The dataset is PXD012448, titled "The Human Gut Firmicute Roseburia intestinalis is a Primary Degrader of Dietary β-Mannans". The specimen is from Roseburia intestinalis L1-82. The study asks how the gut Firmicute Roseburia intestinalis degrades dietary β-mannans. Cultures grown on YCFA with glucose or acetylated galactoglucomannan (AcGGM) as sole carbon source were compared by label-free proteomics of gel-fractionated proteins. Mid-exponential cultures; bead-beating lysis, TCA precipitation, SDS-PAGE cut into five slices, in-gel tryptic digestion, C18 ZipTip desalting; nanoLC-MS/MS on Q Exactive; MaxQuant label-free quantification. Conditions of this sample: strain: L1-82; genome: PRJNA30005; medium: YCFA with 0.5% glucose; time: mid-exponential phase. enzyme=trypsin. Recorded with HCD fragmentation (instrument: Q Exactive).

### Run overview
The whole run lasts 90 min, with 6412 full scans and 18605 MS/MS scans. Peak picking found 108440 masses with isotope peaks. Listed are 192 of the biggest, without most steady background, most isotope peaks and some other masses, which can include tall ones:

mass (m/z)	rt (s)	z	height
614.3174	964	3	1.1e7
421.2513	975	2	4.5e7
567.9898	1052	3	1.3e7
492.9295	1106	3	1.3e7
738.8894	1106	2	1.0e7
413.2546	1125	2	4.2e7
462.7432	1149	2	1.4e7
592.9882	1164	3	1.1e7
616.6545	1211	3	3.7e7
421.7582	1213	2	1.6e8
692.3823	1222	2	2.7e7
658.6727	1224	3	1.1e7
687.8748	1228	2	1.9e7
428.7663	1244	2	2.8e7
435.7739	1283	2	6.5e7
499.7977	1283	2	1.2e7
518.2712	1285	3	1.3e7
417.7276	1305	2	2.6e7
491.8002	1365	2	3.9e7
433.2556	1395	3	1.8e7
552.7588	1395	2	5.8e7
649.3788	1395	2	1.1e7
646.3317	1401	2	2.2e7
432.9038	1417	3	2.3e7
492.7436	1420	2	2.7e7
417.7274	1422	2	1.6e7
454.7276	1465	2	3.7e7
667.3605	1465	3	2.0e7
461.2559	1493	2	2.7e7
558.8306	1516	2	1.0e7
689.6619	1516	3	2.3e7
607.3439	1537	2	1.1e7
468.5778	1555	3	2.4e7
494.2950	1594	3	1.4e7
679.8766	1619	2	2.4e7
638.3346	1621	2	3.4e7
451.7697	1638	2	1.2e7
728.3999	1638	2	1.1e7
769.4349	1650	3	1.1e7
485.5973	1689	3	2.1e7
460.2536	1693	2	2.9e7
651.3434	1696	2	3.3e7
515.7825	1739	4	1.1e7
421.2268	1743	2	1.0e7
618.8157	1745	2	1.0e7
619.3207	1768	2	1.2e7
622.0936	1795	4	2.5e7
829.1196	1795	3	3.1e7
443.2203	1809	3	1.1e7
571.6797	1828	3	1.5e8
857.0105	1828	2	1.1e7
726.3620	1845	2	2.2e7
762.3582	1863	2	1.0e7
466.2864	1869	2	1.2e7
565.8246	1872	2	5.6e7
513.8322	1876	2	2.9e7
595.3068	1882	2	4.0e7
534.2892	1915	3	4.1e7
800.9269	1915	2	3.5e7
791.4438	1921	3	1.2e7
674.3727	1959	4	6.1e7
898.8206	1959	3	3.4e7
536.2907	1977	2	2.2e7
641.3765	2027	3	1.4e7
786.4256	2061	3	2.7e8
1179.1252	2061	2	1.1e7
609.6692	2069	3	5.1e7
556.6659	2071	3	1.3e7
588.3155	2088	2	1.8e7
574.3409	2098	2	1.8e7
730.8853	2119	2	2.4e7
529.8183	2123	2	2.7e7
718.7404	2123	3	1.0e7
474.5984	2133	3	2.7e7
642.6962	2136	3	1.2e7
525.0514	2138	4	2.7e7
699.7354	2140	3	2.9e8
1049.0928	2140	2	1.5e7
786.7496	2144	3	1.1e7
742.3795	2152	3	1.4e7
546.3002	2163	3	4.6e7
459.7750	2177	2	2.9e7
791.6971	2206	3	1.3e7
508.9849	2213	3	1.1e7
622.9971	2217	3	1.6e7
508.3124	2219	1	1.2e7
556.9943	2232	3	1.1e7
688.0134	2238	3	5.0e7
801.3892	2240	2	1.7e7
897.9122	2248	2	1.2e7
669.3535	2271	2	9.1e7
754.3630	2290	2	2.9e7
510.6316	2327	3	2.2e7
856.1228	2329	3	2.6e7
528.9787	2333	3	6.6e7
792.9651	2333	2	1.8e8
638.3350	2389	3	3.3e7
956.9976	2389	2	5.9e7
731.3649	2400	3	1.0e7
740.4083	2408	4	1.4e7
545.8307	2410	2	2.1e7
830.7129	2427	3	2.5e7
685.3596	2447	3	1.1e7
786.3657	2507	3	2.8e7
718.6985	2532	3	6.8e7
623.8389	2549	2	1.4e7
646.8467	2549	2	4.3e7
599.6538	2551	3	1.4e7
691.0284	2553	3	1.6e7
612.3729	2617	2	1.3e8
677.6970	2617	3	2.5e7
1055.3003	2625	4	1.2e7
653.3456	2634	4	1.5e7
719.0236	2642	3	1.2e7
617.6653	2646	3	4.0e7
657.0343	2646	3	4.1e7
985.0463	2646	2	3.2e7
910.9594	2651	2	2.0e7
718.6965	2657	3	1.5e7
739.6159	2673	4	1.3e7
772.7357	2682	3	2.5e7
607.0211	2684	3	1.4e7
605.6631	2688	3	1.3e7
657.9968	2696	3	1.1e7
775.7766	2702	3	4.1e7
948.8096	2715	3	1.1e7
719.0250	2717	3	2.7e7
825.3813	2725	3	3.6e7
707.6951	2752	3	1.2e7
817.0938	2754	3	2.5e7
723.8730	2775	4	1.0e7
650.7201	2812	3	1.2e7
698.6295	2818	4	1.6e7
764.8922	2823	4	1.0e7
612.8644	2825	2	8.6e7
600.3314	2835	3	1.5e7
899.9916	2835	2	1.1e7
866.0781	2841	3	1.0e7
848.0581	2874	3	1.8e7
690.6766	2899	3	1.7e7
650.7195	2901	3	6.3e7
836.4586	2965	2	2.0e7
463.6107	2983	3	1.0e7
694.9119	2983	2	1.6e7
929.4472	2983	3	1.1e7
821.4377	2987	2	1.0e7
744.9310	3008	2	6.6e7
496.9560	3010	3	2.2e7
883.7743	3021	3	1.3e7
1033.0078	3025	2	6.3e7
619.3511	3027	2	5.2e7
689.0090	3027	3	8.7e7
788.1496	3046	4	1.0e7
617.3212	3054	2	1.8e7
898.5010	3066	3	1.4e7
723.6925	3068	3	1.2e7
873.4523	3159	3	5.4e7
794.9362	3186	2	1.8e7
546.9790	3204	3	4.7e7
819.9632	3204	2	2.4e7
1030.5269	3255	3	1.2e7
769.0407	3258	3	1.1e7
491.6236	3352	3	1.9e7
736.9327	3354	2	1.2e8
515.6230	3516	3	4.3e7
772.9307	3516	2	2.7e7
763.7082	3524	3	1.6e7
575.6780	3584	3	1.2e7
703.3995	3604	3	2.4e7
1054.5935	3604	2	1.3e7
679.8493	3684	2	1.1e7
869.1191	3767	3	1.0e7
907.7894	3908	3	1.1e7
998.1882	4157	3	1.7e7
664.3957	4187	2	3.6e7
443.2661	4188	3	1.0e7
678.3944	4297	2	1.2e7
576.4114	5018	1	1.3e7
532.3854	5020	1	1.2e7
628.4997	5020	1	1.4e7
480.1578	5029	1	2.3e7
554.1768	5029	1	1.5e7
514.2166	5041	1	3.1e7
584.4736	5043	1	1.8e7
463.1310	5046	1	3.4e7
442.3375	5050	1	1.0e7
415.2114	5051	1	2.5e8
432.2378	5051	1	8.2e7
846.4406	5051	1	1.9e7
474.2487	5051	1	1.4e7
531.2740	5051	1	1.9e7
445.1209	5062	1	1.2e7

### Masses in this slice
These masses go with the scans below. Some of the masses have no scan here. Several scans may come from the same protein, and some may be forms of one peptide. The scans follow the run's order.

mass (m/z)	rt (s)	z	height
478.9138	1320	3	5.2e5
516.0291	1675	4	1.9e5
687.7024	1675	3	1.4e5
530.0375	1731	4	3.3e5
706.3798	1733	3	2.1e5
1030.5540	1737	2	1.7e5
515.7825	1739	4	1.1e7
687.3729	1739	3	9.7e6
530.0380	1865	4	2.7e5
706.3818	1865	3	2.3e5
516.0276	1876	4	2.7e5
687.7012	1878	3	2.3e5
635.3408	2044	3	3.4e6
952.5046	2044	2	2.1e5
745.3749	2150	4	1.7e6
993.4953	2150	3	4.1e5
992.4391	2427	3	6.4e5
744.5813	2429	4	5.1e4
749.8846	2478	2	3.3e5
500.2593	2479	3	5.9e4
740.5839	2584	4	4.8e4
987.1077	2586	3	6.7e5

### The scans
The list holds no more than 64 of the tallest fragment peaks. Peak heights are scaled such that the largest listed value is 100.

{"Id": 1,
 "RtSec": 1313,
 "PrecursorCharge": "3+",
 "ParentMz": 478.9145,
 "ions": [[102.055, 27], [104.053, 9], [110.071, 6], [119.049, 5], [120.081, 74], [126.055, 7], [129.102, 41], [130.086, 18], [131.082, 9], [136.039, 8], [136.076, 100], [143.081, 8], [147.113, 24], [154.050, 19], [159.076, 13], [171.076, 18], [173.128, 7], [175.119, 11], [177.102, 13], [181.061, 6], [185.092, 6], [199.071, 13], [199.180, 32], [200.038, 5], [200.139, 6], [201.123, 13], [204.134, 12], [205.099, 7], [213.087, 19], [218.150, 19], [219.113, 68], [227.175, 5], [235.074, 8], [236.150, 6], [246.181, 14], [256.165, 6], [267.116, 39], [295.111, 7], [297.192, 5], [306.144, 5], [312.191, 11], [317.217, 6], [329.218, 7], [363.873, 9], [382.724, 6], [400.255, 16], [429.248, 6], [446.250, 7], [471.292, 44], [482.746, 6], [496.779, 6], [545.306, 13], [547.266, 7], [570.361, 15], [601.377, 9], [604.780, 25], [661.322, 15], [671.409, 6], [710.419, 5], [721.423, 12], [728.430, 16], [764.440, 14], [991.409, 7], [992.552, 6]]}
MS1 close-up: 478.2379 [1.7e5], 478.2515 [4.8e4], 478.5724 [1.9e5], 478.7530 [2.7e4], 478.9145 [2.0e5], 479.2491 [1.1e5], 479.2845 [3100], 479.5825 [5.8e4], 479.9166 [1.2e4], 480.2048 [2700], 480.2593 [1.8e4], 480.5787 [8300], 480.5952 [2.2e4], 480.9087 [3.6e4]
Fragment ions: {"y1": 175.119, "y5": 601.377, "y6": 764.440, "y6 2+": 382.724, "y8": 992.552, "y8 2+": 496.779, "y9 2+": 545.306, "y9 3+": 363.873, "y3-NH3 2+": 200.139, "b2-H2O": 199.071, "a1": 102.055, "Imm-Y": 136.076}
Proposed peptides:
1. ESEPDIYNAIKR [0.90]
Protein: Phosphoenolpyruvate carboxykinase (ATP) (pckA, C7GDF5)

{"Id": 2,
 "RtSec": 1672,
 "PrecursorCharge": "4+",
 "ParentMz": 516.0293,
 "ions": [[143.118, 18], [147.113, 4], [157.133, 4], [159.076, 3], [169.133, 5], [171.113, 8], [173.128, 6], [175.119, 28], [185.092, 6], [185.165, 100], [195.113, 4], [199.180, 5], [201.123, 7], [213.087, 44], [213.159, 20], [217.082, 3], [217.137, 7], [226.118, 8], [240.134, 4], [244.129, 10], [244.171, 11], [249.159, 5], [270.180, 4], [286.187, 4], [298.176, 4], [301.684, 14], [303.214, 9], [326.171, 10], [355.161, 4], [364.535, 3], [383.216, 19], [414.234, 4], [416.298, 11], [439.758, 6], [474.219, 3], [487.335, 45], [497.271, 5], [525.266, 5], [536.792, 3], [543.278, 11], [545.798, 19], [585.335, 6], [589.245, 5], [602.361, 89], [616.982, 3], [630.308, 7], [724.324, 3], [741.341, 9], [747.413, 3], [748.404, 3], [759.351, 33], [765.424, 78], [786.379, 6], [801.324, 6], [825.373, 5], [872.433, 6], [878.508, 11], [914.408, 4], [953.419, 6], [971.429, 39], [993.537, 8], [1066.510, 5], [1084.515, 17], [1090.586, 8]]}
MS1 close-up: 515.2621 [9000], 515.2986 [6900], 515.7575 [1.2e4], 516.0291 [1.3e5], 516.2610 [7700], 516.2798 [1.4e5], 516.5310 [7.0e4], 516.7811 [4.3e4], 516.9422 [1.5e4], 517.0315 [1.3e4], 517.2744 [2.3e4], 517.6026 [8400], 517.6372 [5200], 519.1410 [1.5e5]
Fragment ions: {"y1": 175.119, "y2": 303.214, "y3": 416.298, "y4": 487.335, "y4 2+": 244.171, "y5": 602.361, "y5 2+": 301.684, "y6": 765.424, "y6 2+": 383.216, "y7": 878.508, "y7 2+": 439.758, "y8": 993.537, "y8 2+": 497.271, "y9": 1090.586, "y9 2+": 545.798, "y16 3+": 616.982, "b2": 213.159, "b3": 270.180, "y2-NH3": 286.187, "y5-NH3": 585.335, "y6-NH3": 748.404, "y9-H2O 2+": 536.792, "a2": 185.165, "internal-IG-CO": 143.118, "internal-IG": 171.113, "internal-PD-CO": 185.092, "internal-PD": 213.087, "internal-ES": 217.082, "internal-DK": 244.129, "internal-PDI": 326.171, "internal-GLDK": 414.234, "internal-KESE": 474.219}
Proposed peptides:
1. VIGLDKESEPDIYN[+0.9840]AIKR [0.99]
Protein: Phosphoenolpyruvate carboxykinase (ATP) (pckA, C7GDF5)

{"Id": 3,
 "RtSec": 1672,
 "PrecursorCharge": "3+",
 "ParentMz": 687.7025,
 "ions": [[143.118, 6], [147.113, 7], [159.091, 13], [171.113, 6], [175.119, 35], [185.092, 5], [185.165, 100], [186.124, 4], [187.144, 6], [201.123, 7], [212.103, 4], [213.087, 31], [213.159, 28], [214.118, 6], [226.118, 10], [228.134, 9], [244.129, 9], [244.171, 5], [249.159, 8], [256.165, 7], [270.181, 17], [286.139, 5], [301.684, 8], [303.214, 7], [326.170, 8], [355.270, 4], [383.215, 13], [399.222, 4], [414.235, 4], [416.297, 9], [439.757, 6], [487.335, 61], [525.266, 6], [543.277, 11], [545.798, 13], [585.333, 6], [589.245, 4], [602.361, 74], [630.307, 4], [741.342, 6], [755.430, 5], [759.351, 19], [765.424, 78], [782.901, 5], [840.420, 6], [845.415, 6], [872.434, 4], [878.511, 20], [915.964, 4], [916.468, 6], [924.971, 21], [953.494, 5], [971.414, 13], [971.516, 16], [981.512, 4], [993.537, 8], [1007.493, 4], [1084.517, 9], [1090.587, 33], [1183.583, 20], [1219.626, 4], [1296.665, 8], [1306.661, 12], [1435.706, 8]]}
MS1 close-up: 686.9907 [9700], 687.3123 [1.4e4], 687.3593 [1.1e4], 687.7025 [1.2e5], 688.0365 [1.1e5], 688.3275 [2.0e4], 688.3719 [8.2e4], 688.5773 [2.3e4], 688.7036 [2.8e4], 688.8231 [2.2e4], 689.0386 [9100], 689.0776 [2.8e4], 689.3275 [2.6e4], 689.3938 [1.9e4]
Same neutral mass as scan 2, at another charge and at about the same time. The peaks in common include scan 2's y5 2+, y6, y6 2+, y7, y7 2+, y8, y9 and y9 2+.
Fragment ions: {"y1": 175.119, "y2": 303.214, "y3": 416.297, "y4": 487.335, "y4 2+": 244.171, "y5": 602.361, "y5 2+": 301.684, "y6": 765.424, "y6 2+": 383.215, "y7": 878.511, "y7 2+": 439.757, "y8": 993.537, "y9": 1090.587, "y9 2+": 545.798, "y10": 1219.626, "y11": 1306.661, "y12": 1435.706, "y16 2+": 924.971, "y17 2+": 981.512, "b2": 213.159, "b3": 270.181, "b7": 755.430, "b11": 1183.583, "b12": 1296.665, "y5-NH3": 585.333, "y16-H2O 2+": 915.964, "b9-H2O": 953.494, "a2": 185.165, "internal-IG-CO": 143.118, "internal-IG": 171.113, "internal-PD-CO": 185.092, "internal-PD": 213.087, "internal-DK": 244.129, "internal-GLD": 286.139, "internal-PDI": 326.170, "internal-IGLD": 399.222, "internal-GLDK": 414.235, "y16-H2O 2+ isotope": 916.468}
Proposed peptides:
1. VIGLDKESEPDIYN[+0.9840]AIKR [0.99]
Protein: Phosphoenolpyruvate carboxykinase (ATP) (pckA, C7GDF5)

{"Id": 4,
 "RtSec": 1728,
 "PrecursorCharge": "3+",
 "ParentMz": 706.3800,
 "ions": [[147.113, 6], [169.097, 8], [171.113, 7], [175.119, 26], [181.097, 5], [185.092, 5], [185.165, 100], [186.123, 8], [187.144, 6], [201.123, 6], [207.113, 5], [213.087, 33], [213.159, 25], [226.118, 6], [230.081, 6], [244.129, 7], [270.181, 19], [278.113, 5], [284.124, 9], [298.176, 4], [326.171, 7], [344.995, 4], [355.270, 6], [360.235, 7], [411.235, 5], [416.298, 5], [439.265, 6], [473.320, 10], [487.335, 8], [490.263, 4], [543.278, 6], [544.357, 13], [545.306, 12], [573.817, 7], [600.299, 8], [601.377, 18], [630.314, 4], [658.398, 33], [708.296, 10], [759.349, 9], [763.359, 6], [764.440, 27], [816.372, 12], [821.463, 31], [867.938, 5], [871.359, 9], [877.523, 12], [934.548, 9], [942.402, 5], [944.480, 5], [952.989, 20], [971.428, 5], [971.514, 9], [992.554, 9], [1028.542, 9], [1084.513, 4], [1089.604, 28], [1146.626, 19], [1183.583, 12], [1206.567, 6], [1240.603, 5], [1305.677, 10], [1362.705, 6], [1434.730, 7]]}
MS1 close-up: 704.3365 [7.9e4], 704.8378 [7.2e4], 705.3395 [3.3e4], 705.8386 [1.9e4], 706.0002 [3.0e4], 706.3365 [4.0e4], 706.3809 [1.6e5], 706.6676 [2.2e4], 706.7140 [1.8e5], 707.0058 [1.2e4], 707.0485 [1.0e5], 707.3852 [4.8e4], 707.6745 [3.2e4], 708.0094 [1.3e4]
Fragment ions: no assignments
Proposed peptides: no confident match

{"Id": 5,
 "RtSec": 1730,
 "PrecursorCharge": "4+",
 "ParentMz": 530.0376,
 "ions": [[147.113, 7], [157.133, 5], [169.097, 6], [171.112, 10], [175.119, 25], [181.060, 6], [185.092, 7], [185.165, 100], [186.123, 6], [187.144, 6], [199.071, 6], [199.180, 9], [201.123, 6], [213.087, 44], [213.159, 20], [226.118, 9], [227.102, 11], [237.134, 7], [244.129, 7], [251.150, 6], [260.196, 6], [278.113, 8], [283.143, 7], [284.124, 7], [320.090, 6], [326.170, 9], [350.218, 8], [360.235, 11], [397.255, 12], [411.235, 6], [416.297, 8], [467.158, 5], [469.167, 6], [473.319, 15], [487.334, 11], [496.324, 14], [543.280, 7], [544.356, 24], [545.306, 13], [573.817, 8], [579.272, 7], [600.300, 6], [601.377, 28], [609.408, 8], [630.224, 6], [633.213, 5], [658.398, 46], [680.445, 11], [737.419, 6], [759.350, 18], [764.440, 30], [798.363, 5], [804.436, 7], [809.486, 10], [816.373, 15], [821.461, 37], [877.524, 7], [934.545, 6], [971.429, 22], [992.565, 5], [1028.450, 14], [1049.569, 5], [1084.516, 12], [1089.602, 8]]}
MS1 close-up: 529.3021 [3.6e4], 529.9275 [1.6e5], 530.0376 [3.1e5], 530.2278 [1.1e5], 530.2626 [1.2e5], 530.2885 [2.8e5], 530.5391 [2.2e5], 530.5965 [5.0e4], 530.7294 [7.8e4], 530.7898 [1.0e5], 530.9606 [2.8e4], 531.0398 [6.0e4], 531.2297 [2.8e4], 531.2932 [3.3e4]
Fragment ions: no assignments
Proposed peptides: not identified

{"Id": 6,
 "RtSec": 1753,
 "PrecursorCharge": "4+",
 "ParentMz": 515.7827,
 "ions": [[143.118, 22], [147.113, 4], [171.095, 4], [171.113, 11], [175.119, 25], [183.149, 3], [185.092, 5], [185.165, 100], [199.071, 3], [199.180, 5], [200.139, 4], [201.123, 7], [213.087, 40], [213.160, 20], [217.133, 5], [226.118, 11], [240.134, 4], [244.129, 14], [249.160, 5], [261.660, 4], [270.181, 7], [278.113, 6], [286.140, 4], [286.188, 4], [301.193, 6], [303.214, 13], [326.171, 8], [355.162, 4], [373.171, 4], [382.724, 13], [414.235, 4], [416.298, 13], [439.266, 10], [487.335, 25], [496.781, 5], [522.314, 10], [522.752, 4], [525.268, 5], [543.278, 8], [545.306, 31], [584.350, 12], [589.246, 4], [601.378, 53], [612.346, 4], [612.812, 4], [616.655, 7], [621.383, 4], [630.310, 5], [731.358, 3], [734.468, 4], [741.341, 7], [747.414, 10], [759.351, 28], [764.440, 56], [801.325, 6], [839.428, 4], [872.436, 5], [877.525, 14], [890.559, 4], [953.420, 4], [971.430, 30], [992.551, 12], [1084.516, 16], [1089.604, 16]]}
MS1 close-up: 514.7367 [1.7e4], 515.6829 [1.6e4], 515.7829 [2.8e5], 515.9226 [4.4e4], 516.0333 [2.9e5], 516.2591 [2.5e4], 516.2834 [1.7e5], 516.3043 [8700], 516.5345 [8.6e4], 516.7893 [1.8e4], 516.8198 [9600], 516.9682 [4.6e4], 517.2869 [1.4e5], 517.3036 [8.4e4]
Against scan 3, the neutral mass is about 0.98 Da lighter. Recurring here: scan 3's b2, b3, y1, y2, y3 and y4. Shifted by that mass, divided by the ion's charge: scan 3's y5 to 601.378, y5 2+ to 301.193, y6 to 764.440, y6 2+ to 382.724, y7 to 877.525.
Fragment ions: {"y1": 175.119, "y2": 303.214, "y3": 416.298, "y4": 487.335, "y5": 601.378, "y5 2+": 301.193, "y6": 764.440, "y6 2+": 382.724, "y7": 877.525, "y7 2+": 439.266, "y8": 992.551, "y8 2+": 496.781, "y9": 1089.604, "y9 2+": 545.306, "y14 2+": 839.428, "y16 3+": 616.655, "b2": 213.160, "b3": 270.181, "y2-NH3": 286.188, "y3-NH3 2+": 200.139, "y5-NH3": 584.350, "y6-NH3": 747.414, "a2": 185.165, "internal-IG-CO": 143.118, "internal-IG": 171.113, "internal-PD-CO": 185.092, "internal-PD": 213.087, "internal-DK": 244.129, "internal-YN": 278.113, "internal-GLD": 286.140, "internal-PDI": 326.171, "internal-DKE-H2O": 355.162, "internal-DKE": 373.171, "internal-GLDK": 414.235}
Proposed peptides:
1. VIGLDKESEPDIYNAIKR [0.99]
Protein: Phosphoenolpyruvate carboxykinase (ATP) (pckA, C7GDF5)

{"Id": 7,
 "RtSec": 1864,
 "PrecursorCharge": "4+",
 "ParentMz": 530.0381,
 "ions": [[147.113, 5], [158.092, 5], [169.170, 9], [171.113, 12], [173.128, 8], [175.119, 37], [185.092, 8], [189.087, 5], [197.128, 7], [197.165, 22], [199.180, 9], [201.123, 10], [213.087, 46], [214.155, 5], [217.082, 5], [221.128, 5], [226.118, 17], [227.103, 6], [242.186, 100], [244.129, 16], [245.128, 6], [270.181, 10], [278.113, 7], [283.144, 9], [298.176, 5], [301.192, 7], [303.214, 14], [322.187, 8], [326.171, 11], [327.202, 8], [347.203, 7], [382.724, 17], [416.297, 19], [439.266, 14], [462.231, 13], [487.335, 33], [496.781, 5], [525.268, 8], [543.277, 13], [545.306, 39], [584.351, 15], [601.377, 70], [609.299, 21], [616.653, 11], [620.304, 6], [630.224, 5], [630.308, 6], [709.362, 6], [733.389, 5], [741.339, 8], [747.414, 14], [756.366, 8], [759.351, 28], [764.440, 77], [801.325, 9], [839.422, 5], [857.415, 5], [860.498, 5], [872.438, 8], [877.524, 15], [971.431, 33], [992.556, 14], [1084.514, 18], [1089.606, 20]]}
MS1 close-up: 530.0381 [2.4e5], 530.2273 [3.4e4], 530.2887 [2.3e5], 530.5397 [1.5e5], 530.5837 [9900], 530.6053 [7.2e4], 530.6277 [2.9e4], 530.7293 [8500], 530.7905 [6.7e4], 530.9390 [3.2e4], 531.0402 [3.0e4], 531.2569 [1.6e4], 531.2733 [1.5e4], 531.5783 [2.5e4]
Against scan 6, this peptide measures about 57.02 Da heavier. Recurring here: that scan's y7, y7 2+, y8, y8 2+, y9, y9 2+, y14 2+ and y16 3+. Moved by the same mass: scan 6's b2 to 270.181, b3 to 327.202.
Fragment ions: {"y1": 175.119, "y2": 303.214, "y3": 416.297, "y4": 487.335, "y5": 601.377, "y5 2+": 301.192, "y6": 764.440, "y6 2+": 382.724, "y7": 877.524, "y7 2+": 439.266, "y8": 992.556, "y8 2+": 496.781, "y9": 1089.606, "y9 2+": 545.306, "y14 2+": 839.422, "y16 3+": 616.653, "b2": 270.181, "b3": 327.202, "y1-NH3": 158.092, "y5-NH3": 584.351, "y6-NH3": 747.414, "y7-NH3": 860.498, "a2": 242.186, "internal-IG": 171.113, "internal-PD-CO": 185.092, "internal-ES-CO": 189.087, "internal-PD": 213.087, "internal-ES": 217.082, "internal-EP": 227.103, "internal-DK": 244.129, "internal-YN": 278.113, "internal-PDI": 326.171, "internal-IYNA": 462.231}
Proposed peptides:
1. [+57.0215]-VIGLDKESEPDIYNAIKR [0.70]
2. something else [0.30]
Protein: Phosphoenolpyruvate carboxykinase (ATP) (pckA, C7GDF5), if the peptide is right

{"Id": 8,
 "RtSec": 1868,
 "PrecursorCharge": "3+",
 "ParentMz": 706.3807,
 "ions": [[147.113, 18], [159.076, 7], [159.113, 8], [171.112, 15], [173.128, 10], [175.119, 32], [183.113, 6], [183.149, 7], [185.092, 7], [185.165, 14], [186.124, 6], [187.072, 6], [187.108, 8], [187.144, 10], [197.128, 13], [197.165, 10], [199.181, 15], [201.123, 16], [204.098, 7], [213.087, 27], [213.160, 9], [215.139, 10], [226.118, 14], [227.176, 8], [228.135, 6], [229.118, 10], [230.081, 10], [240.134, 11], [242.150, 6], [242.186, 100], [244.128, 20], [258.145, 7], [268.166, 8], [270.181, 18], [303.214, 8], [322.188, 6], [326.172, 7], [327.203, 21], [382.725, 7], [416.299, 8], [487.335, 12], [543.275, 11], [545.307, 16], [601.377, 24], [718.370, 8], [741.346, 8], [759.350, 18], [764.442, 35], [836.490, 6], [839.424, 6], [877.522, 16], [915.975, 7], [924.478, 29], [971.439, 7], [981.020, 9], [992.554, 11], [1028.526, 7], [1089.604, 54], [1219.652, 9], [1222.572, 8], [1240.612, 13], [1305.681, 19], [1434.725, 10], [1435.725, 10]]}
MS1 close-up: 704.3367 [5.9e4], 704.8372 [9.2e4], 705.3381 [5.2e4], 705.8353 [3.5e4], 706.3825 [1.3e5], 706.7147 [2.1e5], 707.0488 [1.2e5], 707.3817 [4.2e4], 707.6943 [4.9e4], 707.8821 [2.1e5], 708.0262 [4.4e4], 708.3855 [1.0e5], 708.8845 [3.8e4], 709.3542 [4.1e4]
Relative to scan 6, this peptide measures about 57.02 Da heavier. The peaks in common include that scan's y5, y6, y6 2+, y7, y8, y9, y9 2+ and y14 2+. Moved by the same mass: scan 6's b2 to 270.181, b3 to 327.203.
Fragment ions: {"y1": 175.119, "y2": 303.214, "y3": 416.299, "y4": 487.335, "y5": 601.377, "y6": 764.442, "y6 2+": 382.725, "y7": 877.522, "y8": 992.554, "y9": 1089.604, "y9 2+": 545.307, "y11": 1305.681, "y12": 1434.725, "y14 2+": 839.424, "y16 2+": 924.478, "y17 2+": 981.020, "b2": 270.181, "b3": 327.203, "b9": 1028.526, "b11": 1240.612, "a2": 242.186, "internal-IG": 171.112, "internal-PD-CO": 185.092, "internal-LD-CO": 201.123, "internal-PD": 213.087, "internal-LD": 229.118, "internal-KE-H2O": 240.134, "internal-DK": 244.128, "internal-KE": 258.145, "internal-PDI": 326.172, "y12 isotope": 1435.725}
Proposed peptides:
1. [+57.0215]-VIGLDKESEPDIYNAIKR [0.90]
Protein: Phosphoenolpyruvate carboxykinase (ATP) (pckA, C7GDF5)

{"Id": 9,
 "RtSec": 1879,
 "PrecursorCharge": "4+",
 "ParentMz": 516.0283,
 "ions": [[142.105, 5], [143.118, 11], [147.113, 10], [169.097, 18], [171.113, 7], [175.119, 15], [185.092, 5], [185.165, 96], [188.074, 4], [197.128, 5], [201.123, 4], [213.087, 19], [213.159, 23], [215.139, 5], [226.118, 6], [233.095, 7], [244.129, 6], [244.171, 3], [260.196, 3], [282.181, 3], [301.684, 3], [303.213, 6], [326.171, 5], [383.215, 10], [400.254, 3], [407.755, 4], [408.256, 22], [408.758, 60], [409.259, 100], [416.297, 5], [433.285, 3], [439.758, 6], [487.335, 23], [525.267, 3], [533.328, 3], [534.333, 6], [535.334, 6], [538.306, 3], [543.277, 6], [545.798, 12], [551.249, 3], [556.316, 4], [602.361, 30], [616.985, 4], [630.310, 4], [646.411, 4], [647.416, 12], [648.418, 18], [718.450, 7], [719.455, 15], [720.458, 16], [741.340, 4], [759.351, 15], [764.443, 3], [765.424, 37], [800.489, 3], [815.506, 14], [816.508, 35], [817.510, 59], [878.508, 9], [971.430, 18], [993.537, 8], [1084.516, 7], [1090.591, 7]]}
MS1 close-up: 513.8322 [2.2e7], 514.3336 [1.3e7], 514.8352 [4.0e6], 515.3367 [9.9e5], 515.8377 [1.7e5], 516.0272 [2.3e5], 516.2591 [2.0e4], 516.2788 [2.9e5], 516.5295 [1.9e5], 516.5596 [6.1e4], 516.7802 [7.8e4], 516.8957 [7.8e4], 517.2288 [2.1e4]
Same neutral mass as scan 3, at another charge, but 3 min later. Shared peaks include scan 3's y5 2+, y6, y6 2+, y7, y7 2+, y8, y9 and y9 2+.
Fragment ions: {"y1": 175.119, "y2": 303.213, "y3": 416.297, "y4": 487.335, "y4 2+": 244.171, "y5": 602.361, "y5 2+": 301.684, "y6": 765.424, "y6 2+": 383.215, "y7": 878.508, "y7 2+": 439.758, "y8": 993.537, "y9": 1090.591, "y9 2+": 545.798, "y16 3+": 616.985, "b2": 213.159, "a2": 185.165, "internal-PDI": 326.171}
Proposed peptides:
1. VIGLDKESEPDIYN[+0.9840]AIKR [0.99]
Protein: Phosphoenolpyruvate carboxykinase (ATP) (pckA, C7GDF5)

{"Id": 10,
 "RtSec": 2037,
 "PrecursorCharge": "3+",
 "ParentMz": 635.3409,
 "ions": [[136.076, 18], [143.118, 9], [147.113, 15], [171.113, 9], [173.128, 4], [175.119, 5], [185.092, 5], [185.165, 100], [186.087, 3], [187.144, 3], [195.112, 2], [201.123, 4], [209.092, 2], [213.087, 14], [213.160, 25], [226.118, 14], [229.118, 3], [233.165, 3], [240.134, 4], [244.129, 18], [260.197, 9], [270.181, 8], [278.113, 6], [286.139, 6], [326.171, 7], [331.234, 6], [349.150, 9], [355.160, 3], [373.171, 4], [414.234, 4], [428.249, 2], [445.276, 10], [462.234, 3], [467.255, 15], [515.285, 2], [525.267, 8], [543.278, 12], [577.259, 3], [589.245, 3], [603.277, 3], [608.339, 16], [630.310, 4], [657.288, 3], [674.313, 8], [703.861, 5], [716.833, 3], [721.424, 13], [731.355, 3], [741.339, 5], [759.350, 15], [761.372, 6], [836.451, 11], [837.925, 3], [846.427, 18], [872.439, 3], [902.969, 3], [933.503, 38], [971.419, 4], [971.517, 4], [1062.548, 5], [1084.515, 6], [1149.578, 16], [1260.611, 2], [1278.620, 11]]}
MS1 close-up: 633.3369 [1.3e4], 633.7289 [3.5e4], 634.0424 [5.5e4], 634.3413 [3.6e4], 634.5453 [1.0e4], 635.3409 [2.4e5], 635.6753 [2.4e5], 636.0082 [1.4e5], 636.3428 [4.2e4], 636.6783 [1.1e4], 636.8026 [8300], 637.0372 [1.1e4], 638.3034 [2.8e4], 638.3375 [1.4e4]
Relative to scan 6, this peptide measures about 156.10 Da lighter. Shared peaks include that scan's b2 and b3. Shifted by that mass: that scan's y2 to 147.113 (y1 here), y3 to 260.197 (y2 here), y4 to 331.234 (y3 here), y5 to 445.276 (y4 here), y6 to 608.339 (y5 here).
Fragment ions: {"y1": 147.113, "y2": 260.197, "y3": 331.234, "y4": 445.276, "y5": 608.339, "y6": 721.424, "y7": 836.451, "y8": 933.503, "y8 2+": 467.255, "y9": 1062.548, "y10": 1149.578, "y11": 1278.620, "y12 2+": 703.861, "y13 2+": 761.372, "y15 2+": 846.427, "y16 2+": 902.969, "b2": 213.160, "b3": 270.181, "y4-NH3": 428.249, "y11-H2O": 1260.611, "a2": 185.165, "internal-IG-CO": 143.118, "internal-IG": 171.113, "internal-PD-CO": 185.092, "internal-NA": 186.087, "internal-LD-CO": 201.123, "internal-PD": 213.087, "internal-LD": 229.118, "internal-DK": 244.129, "internal-YN": 278.113, "internal-GLD": 286.139, "internal-PDI": 326.171, "internal-YNA": 349.150, "internal-DKE-H2O": 355.160, "internal-DKE": 373.171, "internal-GLDK": 414.234, "internal-IYNA": 462.234, "internal-PDIYN": 603.277, "internal-PDIYNA": 674.313, "Imm-Y": 136.076}
Proposed peptides:
1. VIGLDKESEPDIYNAIK [0.99]
Protein: Phosphoenolpyruvate carboxykinase (ATP) (pckA, C7GDF5)

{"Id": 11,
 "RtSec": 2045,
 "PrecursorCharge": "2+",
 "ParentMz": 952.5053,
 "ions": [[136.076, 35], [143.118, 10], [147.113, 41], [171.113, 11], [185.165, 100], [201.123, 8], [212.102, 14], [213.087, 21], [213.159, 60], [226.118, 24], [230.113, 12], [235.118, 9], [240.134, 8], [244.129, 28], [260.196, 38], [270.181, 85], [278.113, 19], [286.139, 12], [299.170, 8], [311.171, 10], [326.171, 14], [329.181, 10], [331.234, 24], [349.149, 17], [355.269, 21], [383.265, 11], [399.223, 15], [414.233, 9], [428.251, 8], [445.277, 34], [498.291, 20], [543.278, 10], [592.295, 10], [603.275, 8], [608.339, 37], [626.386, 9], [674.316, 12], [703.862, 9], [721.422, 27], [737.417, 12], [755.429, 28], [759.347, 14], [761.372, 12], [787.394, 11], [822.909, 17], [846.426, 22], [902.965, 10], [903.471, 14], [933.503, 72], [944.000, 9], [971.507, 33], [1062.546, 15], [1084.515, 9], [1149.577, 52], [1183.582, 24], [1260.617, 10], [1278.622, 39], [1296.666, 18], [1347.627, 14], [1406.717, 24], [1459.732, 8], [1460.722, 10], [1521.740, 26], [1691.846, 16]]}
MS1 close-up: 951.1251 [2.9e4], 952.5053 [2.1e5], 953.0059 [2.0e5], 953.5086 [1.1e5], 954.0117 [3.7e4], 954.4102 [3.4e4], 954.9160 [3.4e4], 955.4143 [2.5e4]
The same neutral mass as scan 10, in a different charge state and at about the same time. The peaks in common include that scan's y8, y9, y10, y11, y12 2+, y13 2+, y15 2+ and y16 2+.
Fragment ions: {"y1": 147.113, "y2": 260.196, "y3": 331.234, "y4": 445.277, "y5": 608.339, "y6": 721.422, "y8": 933.503, "y9": 1062.546, "y10": 1149.577, "y11": 1278.622, "y12": 1406.717, "y12 2+": 703.862, "y13": 1521.740, "y13 2+": 761.372, "y15": 1691.846, "y15 2+": 846.426, "y16 2+": 902.965, "b2": 213.159, "b3": 270.181, "b4": 383.265, "b5": 498.291, "b6": 626.386, "b7": 755.429, "b9": 971.507, "b11": 1183.582, "b11 2+": 592.295, "b12": 1296.666, "b13": 1459.732, "b14 2+": 787.394, "b15 2+": 822.909, "y4-NH3": 428.251, "y11-H2O": 1260.617, "b7-H2O": 737.417, "a2": 185.165, "a4": 355.269, "internal-IG-CO": 143.118, "internal-IG": 171.113, "internal-PD": 213.087, "internal-DK": 244.129, "internal-YN": 278.113, "internal-GLD": 286.139, "internal-NAI": 299.170, "internal-PDI": 326.171, "internal-YNA": 349.149, "internal-IGLD": 399.223, "internal-GLDK": 414.233, "internal-PDIYN": 603.275, "internal-PDIYNA": 674.316, "Imm-Y": 136.076, "y16 2+ isotope": 903.471}
Proposed peptides:
1. VIGLDKESEPDIYNAIK [0.99]
Protein: Phosphoenolpyruvate carboxykinase (ATP) (pckA, C7GDF5)

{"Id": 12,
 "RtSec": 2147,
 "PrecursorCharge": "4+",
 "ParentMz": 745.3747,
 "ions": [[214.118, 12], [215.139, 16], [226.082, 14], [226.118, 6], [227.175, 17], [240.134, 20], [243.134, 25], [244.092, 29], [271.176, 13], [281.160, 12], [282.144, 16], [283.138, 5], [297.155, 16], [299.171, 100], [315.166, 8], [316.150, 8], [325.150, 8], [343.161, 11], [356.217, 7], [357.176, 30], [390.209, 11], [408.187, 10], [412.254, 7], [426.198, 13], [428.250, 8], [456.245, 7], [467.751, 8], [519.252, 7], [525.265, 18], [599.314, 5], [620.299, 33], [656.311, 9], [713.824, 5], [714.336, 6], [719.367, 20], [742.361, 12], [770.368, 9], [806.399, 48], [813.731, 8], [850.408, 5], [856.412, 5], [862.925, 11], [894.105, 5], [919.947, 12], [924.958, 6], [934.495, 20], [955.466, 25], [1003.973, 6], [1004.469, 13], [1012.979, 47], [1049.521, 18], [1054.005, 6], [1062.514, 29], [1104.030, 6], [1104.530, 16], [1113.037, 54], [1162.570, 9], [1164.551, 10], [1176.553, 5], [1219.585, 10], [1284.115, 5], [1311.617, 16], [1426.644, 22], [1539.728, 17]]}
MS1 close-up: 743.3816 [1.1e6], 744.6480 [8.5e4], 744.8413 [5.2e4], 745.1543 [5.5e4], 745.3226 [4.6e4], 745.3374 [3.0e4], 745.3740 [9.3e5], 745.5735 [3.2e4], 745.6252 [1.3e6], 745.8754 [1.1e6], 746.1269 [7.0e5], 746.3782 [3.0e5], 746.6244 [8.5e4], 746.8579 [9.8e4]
Fragment ions: {"y3": 390.209, "y4": 519.252, "y5": 620.299, "y6": 719.367, "y7": 806.399, "y8": 934.495, "y8 2+": 467.751, "y9": 1049.521, "y9 2+": 525.265, "y10": 1164.551, "y11": 1311.617, "y11 2+": 656.311, "y12": 1426.644, "y12 2+": 713.824, "y13": 1539.728, "y13 2+": 770.368, "y15 2+": 862.925, "y16 2+": 919.947, "y17 2+": 955.466, "y18 2+": 1012.979, "y19 2+": 1062.514, "y20 2+": 1113.037, "y20 3+": 742.361, "y21 2+": 1162.570, "y22 2+": 1219.585, "y23 2+": 1284.115, "y23 3+": 856.412, "y24 3+": 894.105, "b3": 299.171, "b4": 412.254, "y18-H2O 2+": 1003.973, "y18-NH3 2+": 1004.469, "y19-NH3 2+": 1054.005, "y20-H2O 2+": 1104.030, "y20-NH3 2+": 1104.530, "b3-H2O": 281.160, "b3-NH3": 282.144, "a3": 271.176, "internal-NV": 214.118, "internal-LE-CO": 215.139, "internal-EN-H2O": 226.082, "internal-LL": 227.175, "internal-LE": 243.134, "internal-EN": 244.092, "internal-NVT-H2O": 297.155, "internal-NVT": 315.166, "internal-TVD": 316.150, "internal-ENV-H2O": 325.150, "internal-ENV": 343.161, "internal-LLE": 356.217, "internal-LEN": 357.176, "internal-LENV": 456.245}
Proposed peptides:
1. NALLENVTVDANGKIDFDDKSVTENTR [0.99]
Protein: Phosphoenolpyruvate carboxykinase (ATP) (pckA, C7GDF5)

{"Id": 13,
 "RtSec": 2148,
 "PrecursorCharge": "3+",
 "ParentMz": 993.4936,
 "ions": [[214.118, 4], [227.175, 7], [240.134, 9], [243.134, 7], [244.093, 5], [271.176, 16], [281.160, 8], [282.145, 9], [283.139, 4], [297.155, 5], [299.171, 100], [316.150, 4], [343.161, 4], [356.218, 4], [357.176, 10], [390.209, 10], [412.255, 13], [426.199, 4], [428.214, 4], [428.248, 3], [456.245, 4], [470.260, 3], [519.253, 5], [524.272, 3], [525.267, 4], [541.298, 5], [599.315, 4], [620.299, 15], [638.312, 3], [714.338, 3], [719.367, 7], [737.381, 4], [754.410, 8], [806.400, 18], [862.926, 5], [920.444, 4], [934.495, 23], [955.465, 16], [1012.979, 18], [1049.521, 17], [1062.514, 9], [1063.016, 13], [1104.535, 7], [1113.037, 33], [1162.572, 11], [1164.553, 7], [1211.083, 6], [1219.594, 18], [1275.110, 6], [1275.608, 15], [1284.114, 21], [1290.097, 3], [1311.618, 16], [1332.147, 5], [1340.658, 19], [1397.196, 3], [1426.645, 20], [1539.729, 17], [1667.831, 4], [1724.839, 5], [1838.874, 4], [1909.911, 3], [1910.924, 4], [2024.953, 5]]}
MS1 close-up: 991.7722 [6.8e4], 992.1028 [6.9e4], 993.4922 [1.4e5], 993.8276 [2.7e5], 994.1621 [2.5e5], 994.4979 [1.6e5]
The same neutral mass as scan 12, at another charge and at about the same time. Shared peaks include scan 12's y15 2+, y17 2+, y18 2+, y19 2+, y20 2+, y21 2+, y22 2+ and y23 2+.
Fragment ions: {"y3": 390.209, "y4": 519.253, "y5": 620.299, "y6": 719.367, "y7": 806.400, "y8": 934.495, "y9": 1049.521, "y9 2+": 525.267, "y10": 1164.553, "y11": 1311.618, "y12": 1426.645, "y13": 1539.729, "y15": 1724.839, "y15 2+": 862.926, "y16": 1838.874, "y17": 1909.911, "y17 2+": 955.465, "y18": 2024.953, "y18 2+": 1012.979, "y19 2+": 1062.514, "y20 2+": 1113.037, "y21 2+": 1162.572, "y22 2+": 1219.594, "y23 2+": 1284.114, "y24 2+": 1340.658, "y25 2+": 1397.196, "b3": 299.171, "b4": 412.255, "b5": 541.298, "b7": 754.410, "y22-NH3 2+": 1211.083, "y23-H2O 2+": 1275.110, "y23-NH3 2+": 1275.608, "y24-NH3 2+": 1332.147, "b3-H2O": 281.160, "b3-NH3": 282.145, "b5-NH3": 524.272, "b6-NH3": 638.312, "b7-NH3": 737.381, "a3": 271.176, "internal-NV": 214.118, "internal-LL": 227.175, "internal-LE": 243.134, "internal-EN": 244.093, "internal-TVD": 316.150, "internal-ENV": 343.161, "internal-LLE": 356.218, "internal-LEN": 357.176, "internal-LENV": 456.245, "internal-LLEN": 470.260, "y19 2+ isotope": 1063.016, "y17 isotope": 1910.924}
Proposed peptides:
1. NALLENVTVDANGKIDFDDKSVTENTR [0.99]
Protein: Phosphoenolpyruvate carboxykinase (ATP) (pckA, C7GDF5)

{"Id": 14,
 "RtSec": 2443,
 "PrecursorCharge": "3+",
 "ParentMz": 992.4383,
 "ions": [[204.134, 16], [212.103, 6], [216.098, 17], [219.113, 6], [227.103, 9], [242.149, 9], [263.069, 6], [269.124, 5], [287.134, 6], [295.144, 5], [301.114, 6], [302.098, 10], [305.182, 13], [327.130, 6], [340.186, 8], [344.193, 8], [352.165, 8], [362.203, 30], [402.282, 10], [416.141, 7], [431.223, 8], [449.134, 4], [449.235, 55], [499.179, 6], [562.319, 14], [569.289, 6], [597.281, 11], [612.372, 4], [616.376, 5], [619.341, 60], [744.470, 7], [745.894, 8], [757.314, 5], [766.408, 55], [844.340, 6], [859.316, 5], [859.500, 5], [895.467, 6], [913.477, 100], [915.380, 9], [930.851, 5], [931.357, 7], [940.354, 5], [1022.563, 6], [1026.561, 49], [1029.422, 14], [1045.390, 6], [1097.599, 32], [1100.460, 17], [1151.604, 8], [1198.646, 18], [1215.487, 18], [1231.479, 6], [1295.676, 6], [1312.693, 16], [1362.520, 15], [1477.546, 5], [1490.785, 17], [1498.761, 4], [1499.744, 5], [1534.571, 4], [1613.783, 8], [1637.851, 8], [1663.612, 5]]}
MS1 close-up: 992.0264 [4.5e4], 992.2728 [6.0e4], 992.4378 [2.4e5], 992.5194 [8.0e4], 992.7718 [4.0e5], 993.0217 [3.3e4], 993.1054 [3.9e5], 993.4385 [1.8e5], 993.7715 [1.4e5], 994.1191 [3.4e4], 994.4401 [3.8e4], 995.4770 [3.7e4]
Fragment ions: {"y2": 204.134, "y3": 305.182, "y4": 362.203, "y5": 449.235, "y6": 562.319, "y7": 619.341, "y8": 766.408, "y9": 913.477, "y10": 1026.561, "y11": 1097.599, "y12": 1198.646, "y13": 1312.693, "y15": 1498.761, "y16": 1613.783, "b3": 242.149, "b6": 597.281, "b7": 757.314, "b8": 844.340, "b9": 915.380, "b10": 1029.422, "b11": 1100.460, "b12": 1215.487, "b13": 1362.520, "b14": 1477.546, "b15": 1534.571, "b16": 1663.612, "y4-H2O": 344.193, "y5-H2O": 431.223, "y9-H2O": 895.467, "b18-H2O 2+": 930.851, "a6": 569.289, "internal-NT": 216.098, "internal-DM[+15.9949]": 263.069, "internal-NTA-H2O": 269.124, "internal-NTA": 287.134, "internal-FF": 295.144, "internal-NAD": 301.114, "internal-N[+0.9840]GE": 302.098, "internal-FFG": 352.165, "internal-N[+0.9840]GEN": 416.141, "internal-ADM[+15.9949]N[+0.9840]": 449.134, "b18-H2O 2+ isotope": 931.357}
Proposed peptides:
1. GIASMHC[+57.0215]SANADM[+15.9949]N[+0.9840]GENTAIFFGLSGTGK [0.98]
Protein: Phosphoenolpyruvate carboxykinase (ATP) (pckA, C7GDF5)

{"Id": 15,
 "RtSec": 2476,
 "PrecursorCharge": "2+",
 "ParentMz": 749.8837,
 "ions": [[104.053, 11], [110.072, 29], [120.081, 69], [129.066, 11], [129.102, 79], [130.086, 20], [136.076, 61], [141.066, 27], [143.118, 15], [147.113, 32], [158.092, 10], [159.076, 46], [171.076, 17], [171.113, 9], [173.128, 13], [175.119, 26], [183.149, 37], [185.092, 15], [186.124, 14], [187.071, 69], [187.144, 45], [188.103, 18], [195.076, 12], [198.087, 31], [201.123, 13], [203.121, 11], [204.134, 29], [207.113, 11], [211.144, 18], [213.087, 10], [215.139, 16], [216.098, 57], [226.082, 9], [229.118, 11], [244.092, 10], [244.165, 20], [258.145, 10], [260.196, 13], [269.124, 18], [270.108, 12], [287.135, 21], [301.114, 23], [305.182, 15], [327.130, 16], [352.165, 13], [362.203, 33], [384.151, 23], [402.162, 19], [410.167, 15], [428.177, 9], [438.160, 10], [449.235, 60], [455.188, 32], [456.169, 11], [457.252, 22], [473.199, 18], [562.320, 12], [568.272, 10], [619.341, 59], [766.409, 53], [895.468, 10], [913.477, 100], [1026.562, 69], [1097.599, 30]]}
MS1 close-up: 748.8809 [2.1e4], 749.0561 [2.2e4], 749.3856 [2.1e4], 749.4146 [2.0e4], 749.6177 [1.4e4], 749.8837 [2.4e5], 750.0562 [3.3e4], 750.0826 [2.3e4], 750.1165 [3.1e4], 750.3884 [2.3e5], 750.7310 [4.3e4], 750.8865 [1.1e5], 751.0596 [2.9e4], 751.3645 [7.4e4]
Relative to scan 14, the neutral mass is about 1476.54 Da lighter. Shared peaks include scan 14's y4, y5, y6, y7, y8, y9, y10 and y11. Moved by the same mass: scan 14's b16 to 187.071 (b2 here).
Fragment ions: {"y1": 147.113, "y2": 204.134, "y3": 305.182, "y4": 362.203, "y5": 449.235, "y6": 562.320, "y7": 619.341, "y8": 766.409, "y9": 913.477, "y10": 1026.562, "y11": 1097.599, "b2": 187.071, "b3": 301.114, "b4": 402.162, "b5": 473.199, "y1-H2O": 129.102, "y1-NH3": 130.086, "y2-H2O": 186.124, "y9-H2O": 895.468, "b4-H2O": 384.151, "b5-H2O": 455.188, "b5-NH3": 456.169, "b6-H2O": 568.272, "a2": 159.076, "internal-GL-CO": 143.118, "internal-GL": 171.113, "internal-LS-CO": 173.128, "internal-NT-CO": 188.103, "internal-NT-H2O": 198.087, "internal-LS": 201.123, "internal-NT": 216.098, "internal-EN-H2O": 226.082, "internal-EN": 244.092, "internal-GLS": 258.145, "internal-NTA-H2O": 269.124, "internal-NTA": 287.135, "internal-FFG": 352.165, "Imm-F": 120.081}
Proposed peptides:
1. GENTAIFFGLSGTGK [0.99]
Protein: Phosphoenolpyruvate carboxykinase (ATP) (pckA, C7GDF5)

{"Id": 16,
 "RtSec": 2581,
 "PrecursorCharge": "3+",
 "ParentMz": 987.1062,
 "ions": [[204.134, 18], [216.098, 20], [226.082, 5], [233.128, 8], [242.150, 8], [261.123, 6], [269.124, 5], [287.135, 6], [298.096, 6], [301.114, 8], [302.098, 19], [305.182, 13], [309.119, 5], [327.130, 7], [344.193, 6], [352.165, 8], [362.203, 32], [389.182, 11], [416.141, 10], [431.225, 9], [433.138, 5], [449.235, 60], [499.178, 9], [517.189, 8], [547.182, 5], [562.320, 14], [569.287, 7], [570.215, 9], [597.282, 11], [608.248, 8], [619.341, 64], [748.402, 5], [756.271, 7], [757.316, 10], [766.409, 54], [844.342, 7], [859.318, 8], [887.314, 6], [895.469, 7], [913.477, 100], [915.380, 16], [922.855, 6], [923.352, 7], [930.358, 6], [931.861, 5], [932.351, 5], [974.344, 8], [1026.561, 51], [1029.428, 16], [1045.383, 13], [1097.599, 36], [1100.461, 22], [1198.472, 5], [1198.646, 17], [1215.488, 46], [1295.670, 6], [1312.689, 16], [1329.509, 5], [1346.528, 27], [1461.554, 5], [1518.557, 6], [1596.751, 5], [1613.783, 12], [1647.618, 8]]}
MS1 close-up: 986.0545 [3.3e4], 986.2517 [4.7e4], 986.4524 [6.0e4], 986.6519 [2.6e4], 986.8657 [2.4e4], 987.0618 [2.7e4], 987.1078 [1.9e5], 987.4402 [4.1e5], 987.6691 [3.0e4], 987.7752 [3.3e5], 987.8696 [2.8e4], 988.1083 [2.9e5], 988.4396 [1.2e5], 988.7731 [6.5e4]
Relative to scan 14, the neutral mass is about 16.00 Da lighter. Shared peaks include scan 14's y7, y8, y9, y10, y11, y12, y13 and y16. Moved by the same mass: scan 14's b13 to 1346.528, b14 to 1461.554, b16 to 1647.618.
Fragment ions: {"y2": 204.134, "y3": 305.182, "y4": 362.203, "y5": 449.235, "y6": 562.320, "y7": 619.341, "y8": 766.409, "y9": 913.477, "y10": 1026.561, "y11": 1097.599, "y12": 1198.646, "y13": 1312.689, "y16": 1613.783, "b3": 242.150, "b6": 597.282, "b7": 757.316, "b8": 844.342, "b9": 915.380, "b10": 1029.428, "b11": 1100.461, "b12": 1215.488, "b12 2+": 608.248, "b13": 1346.528, "b14": 1461.554, "b16": 1647.618, "b18 2+": 931.861, "y4-H2O": 344.193, "y5-H2O": 431.225, "y8-H2O": 748.402, "y9-H2O": 895.469, "y13-NH3": 1295.670, "y16-NH3": 1596.751, "b13-NH3": 1329.509, "b18-H2O 2+": 922.855, "b18-NH3 2+": 923.352, "a6": 569.287, "internal-NT": 216.098, "internal-NTA-H2O": 269.124, "internal-NTA": 287.135, "internal-HC[+57.0215]": 298.096, "internal-NAD": 301.114, "internal-N[+0.9840]GE": 302.098, "internal-FFG": 352.165, "internal-N[+0.9840]GEN": 416.141, "internal-ADMN[+0.9840]": 433.138}
Proposed peptides:
1. GIASMHC[+57.0215]SANADMN[+0.9840]GENTAIFFGLSGTGK [0.98]
Protein: Phosphoenolpyruvate carboxykinase (ATP) (pckA, C7GDF5)

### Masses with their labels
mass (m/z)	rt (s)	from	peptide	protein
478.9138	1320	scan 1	ESEPDIYNAIKR	pckA
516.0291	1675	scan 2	VIGLDKESEPDIYN[+0.9840]AIKR	pckA
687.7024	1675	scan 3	VIGLDKESEPDIYN[+0.9840]AIKR	pckA
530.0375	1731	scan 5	unlabelled	-
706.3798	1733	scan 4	unlabelled	-
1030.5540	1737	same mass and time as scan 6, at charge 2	VIGLDKESEPDIYNAIKR	pckA
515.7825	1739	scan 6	VIGLDKESEPDIYNAIKR	pckA
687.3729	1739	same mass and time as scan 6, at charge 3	VIGLDKESEPDIYNAIKR	pckA
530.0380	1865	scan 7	[+57.0215]-VIGLDKESEPDIYNAIKR (uncertain)	pckA, if the peptide is right
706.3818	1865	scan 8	[+57.0215]-VIGLDKESEPDIYNAIKR	pckA
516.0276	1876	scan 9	VIGLDKESEPDIYN[+0.9840]AIKR	pckA
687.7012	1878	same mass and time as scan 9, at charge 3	VIGLDKESEPDIYN[+0.9840]AIKR	pckA
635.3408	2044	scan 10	VIGLDKESEPDIYNAIK	pckA
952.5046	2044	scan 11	VIGLDKESEPDIYNAIK	pckA
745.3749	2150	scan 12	NALLENVTVDANGKIDFDDKSVTENTR	pckA
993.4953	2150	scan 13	NALLENVTVDANGKIDFDDKSVTENTR	pckA
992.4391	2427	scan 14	GIASMHC[+57.0215]SANADM[+15.9949]N[+0.9840]GENTAIFFGLSGTGK	pckA
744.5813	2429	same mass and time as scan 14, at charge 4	GIASMHC[+57.0215]SANADM[+15.9949]N[+0.9840]GENTAIFFGLSGTGK	pckA
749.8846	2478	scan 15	GENTAIFFGLSGTGK	pckA
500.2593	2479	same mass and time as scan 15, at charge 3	GENTAIFFGLSGTGK	pckA
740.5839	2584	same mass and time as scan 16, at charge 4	GIASMHC[+57.0215]SANADMN[+0.9840]GENTAIFFGLSGTGK	pckA
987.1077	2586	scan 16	GIASMHC[+57.0215]SANADMN[+0.9840]GENTAIFFGLSGTGK	pckA

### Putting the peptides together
- Scans 1, 2, 3, 6, 8, 9, 10, 11, 12, 13, 14, 15 and 16: 6 peptides of Phosphoenolpyruvate carboxykinase (ATP) (pckA, C7GDF5). These scans cover residues 220-248 and 283-327 of its 534 residues. Scan 7 may belong here too.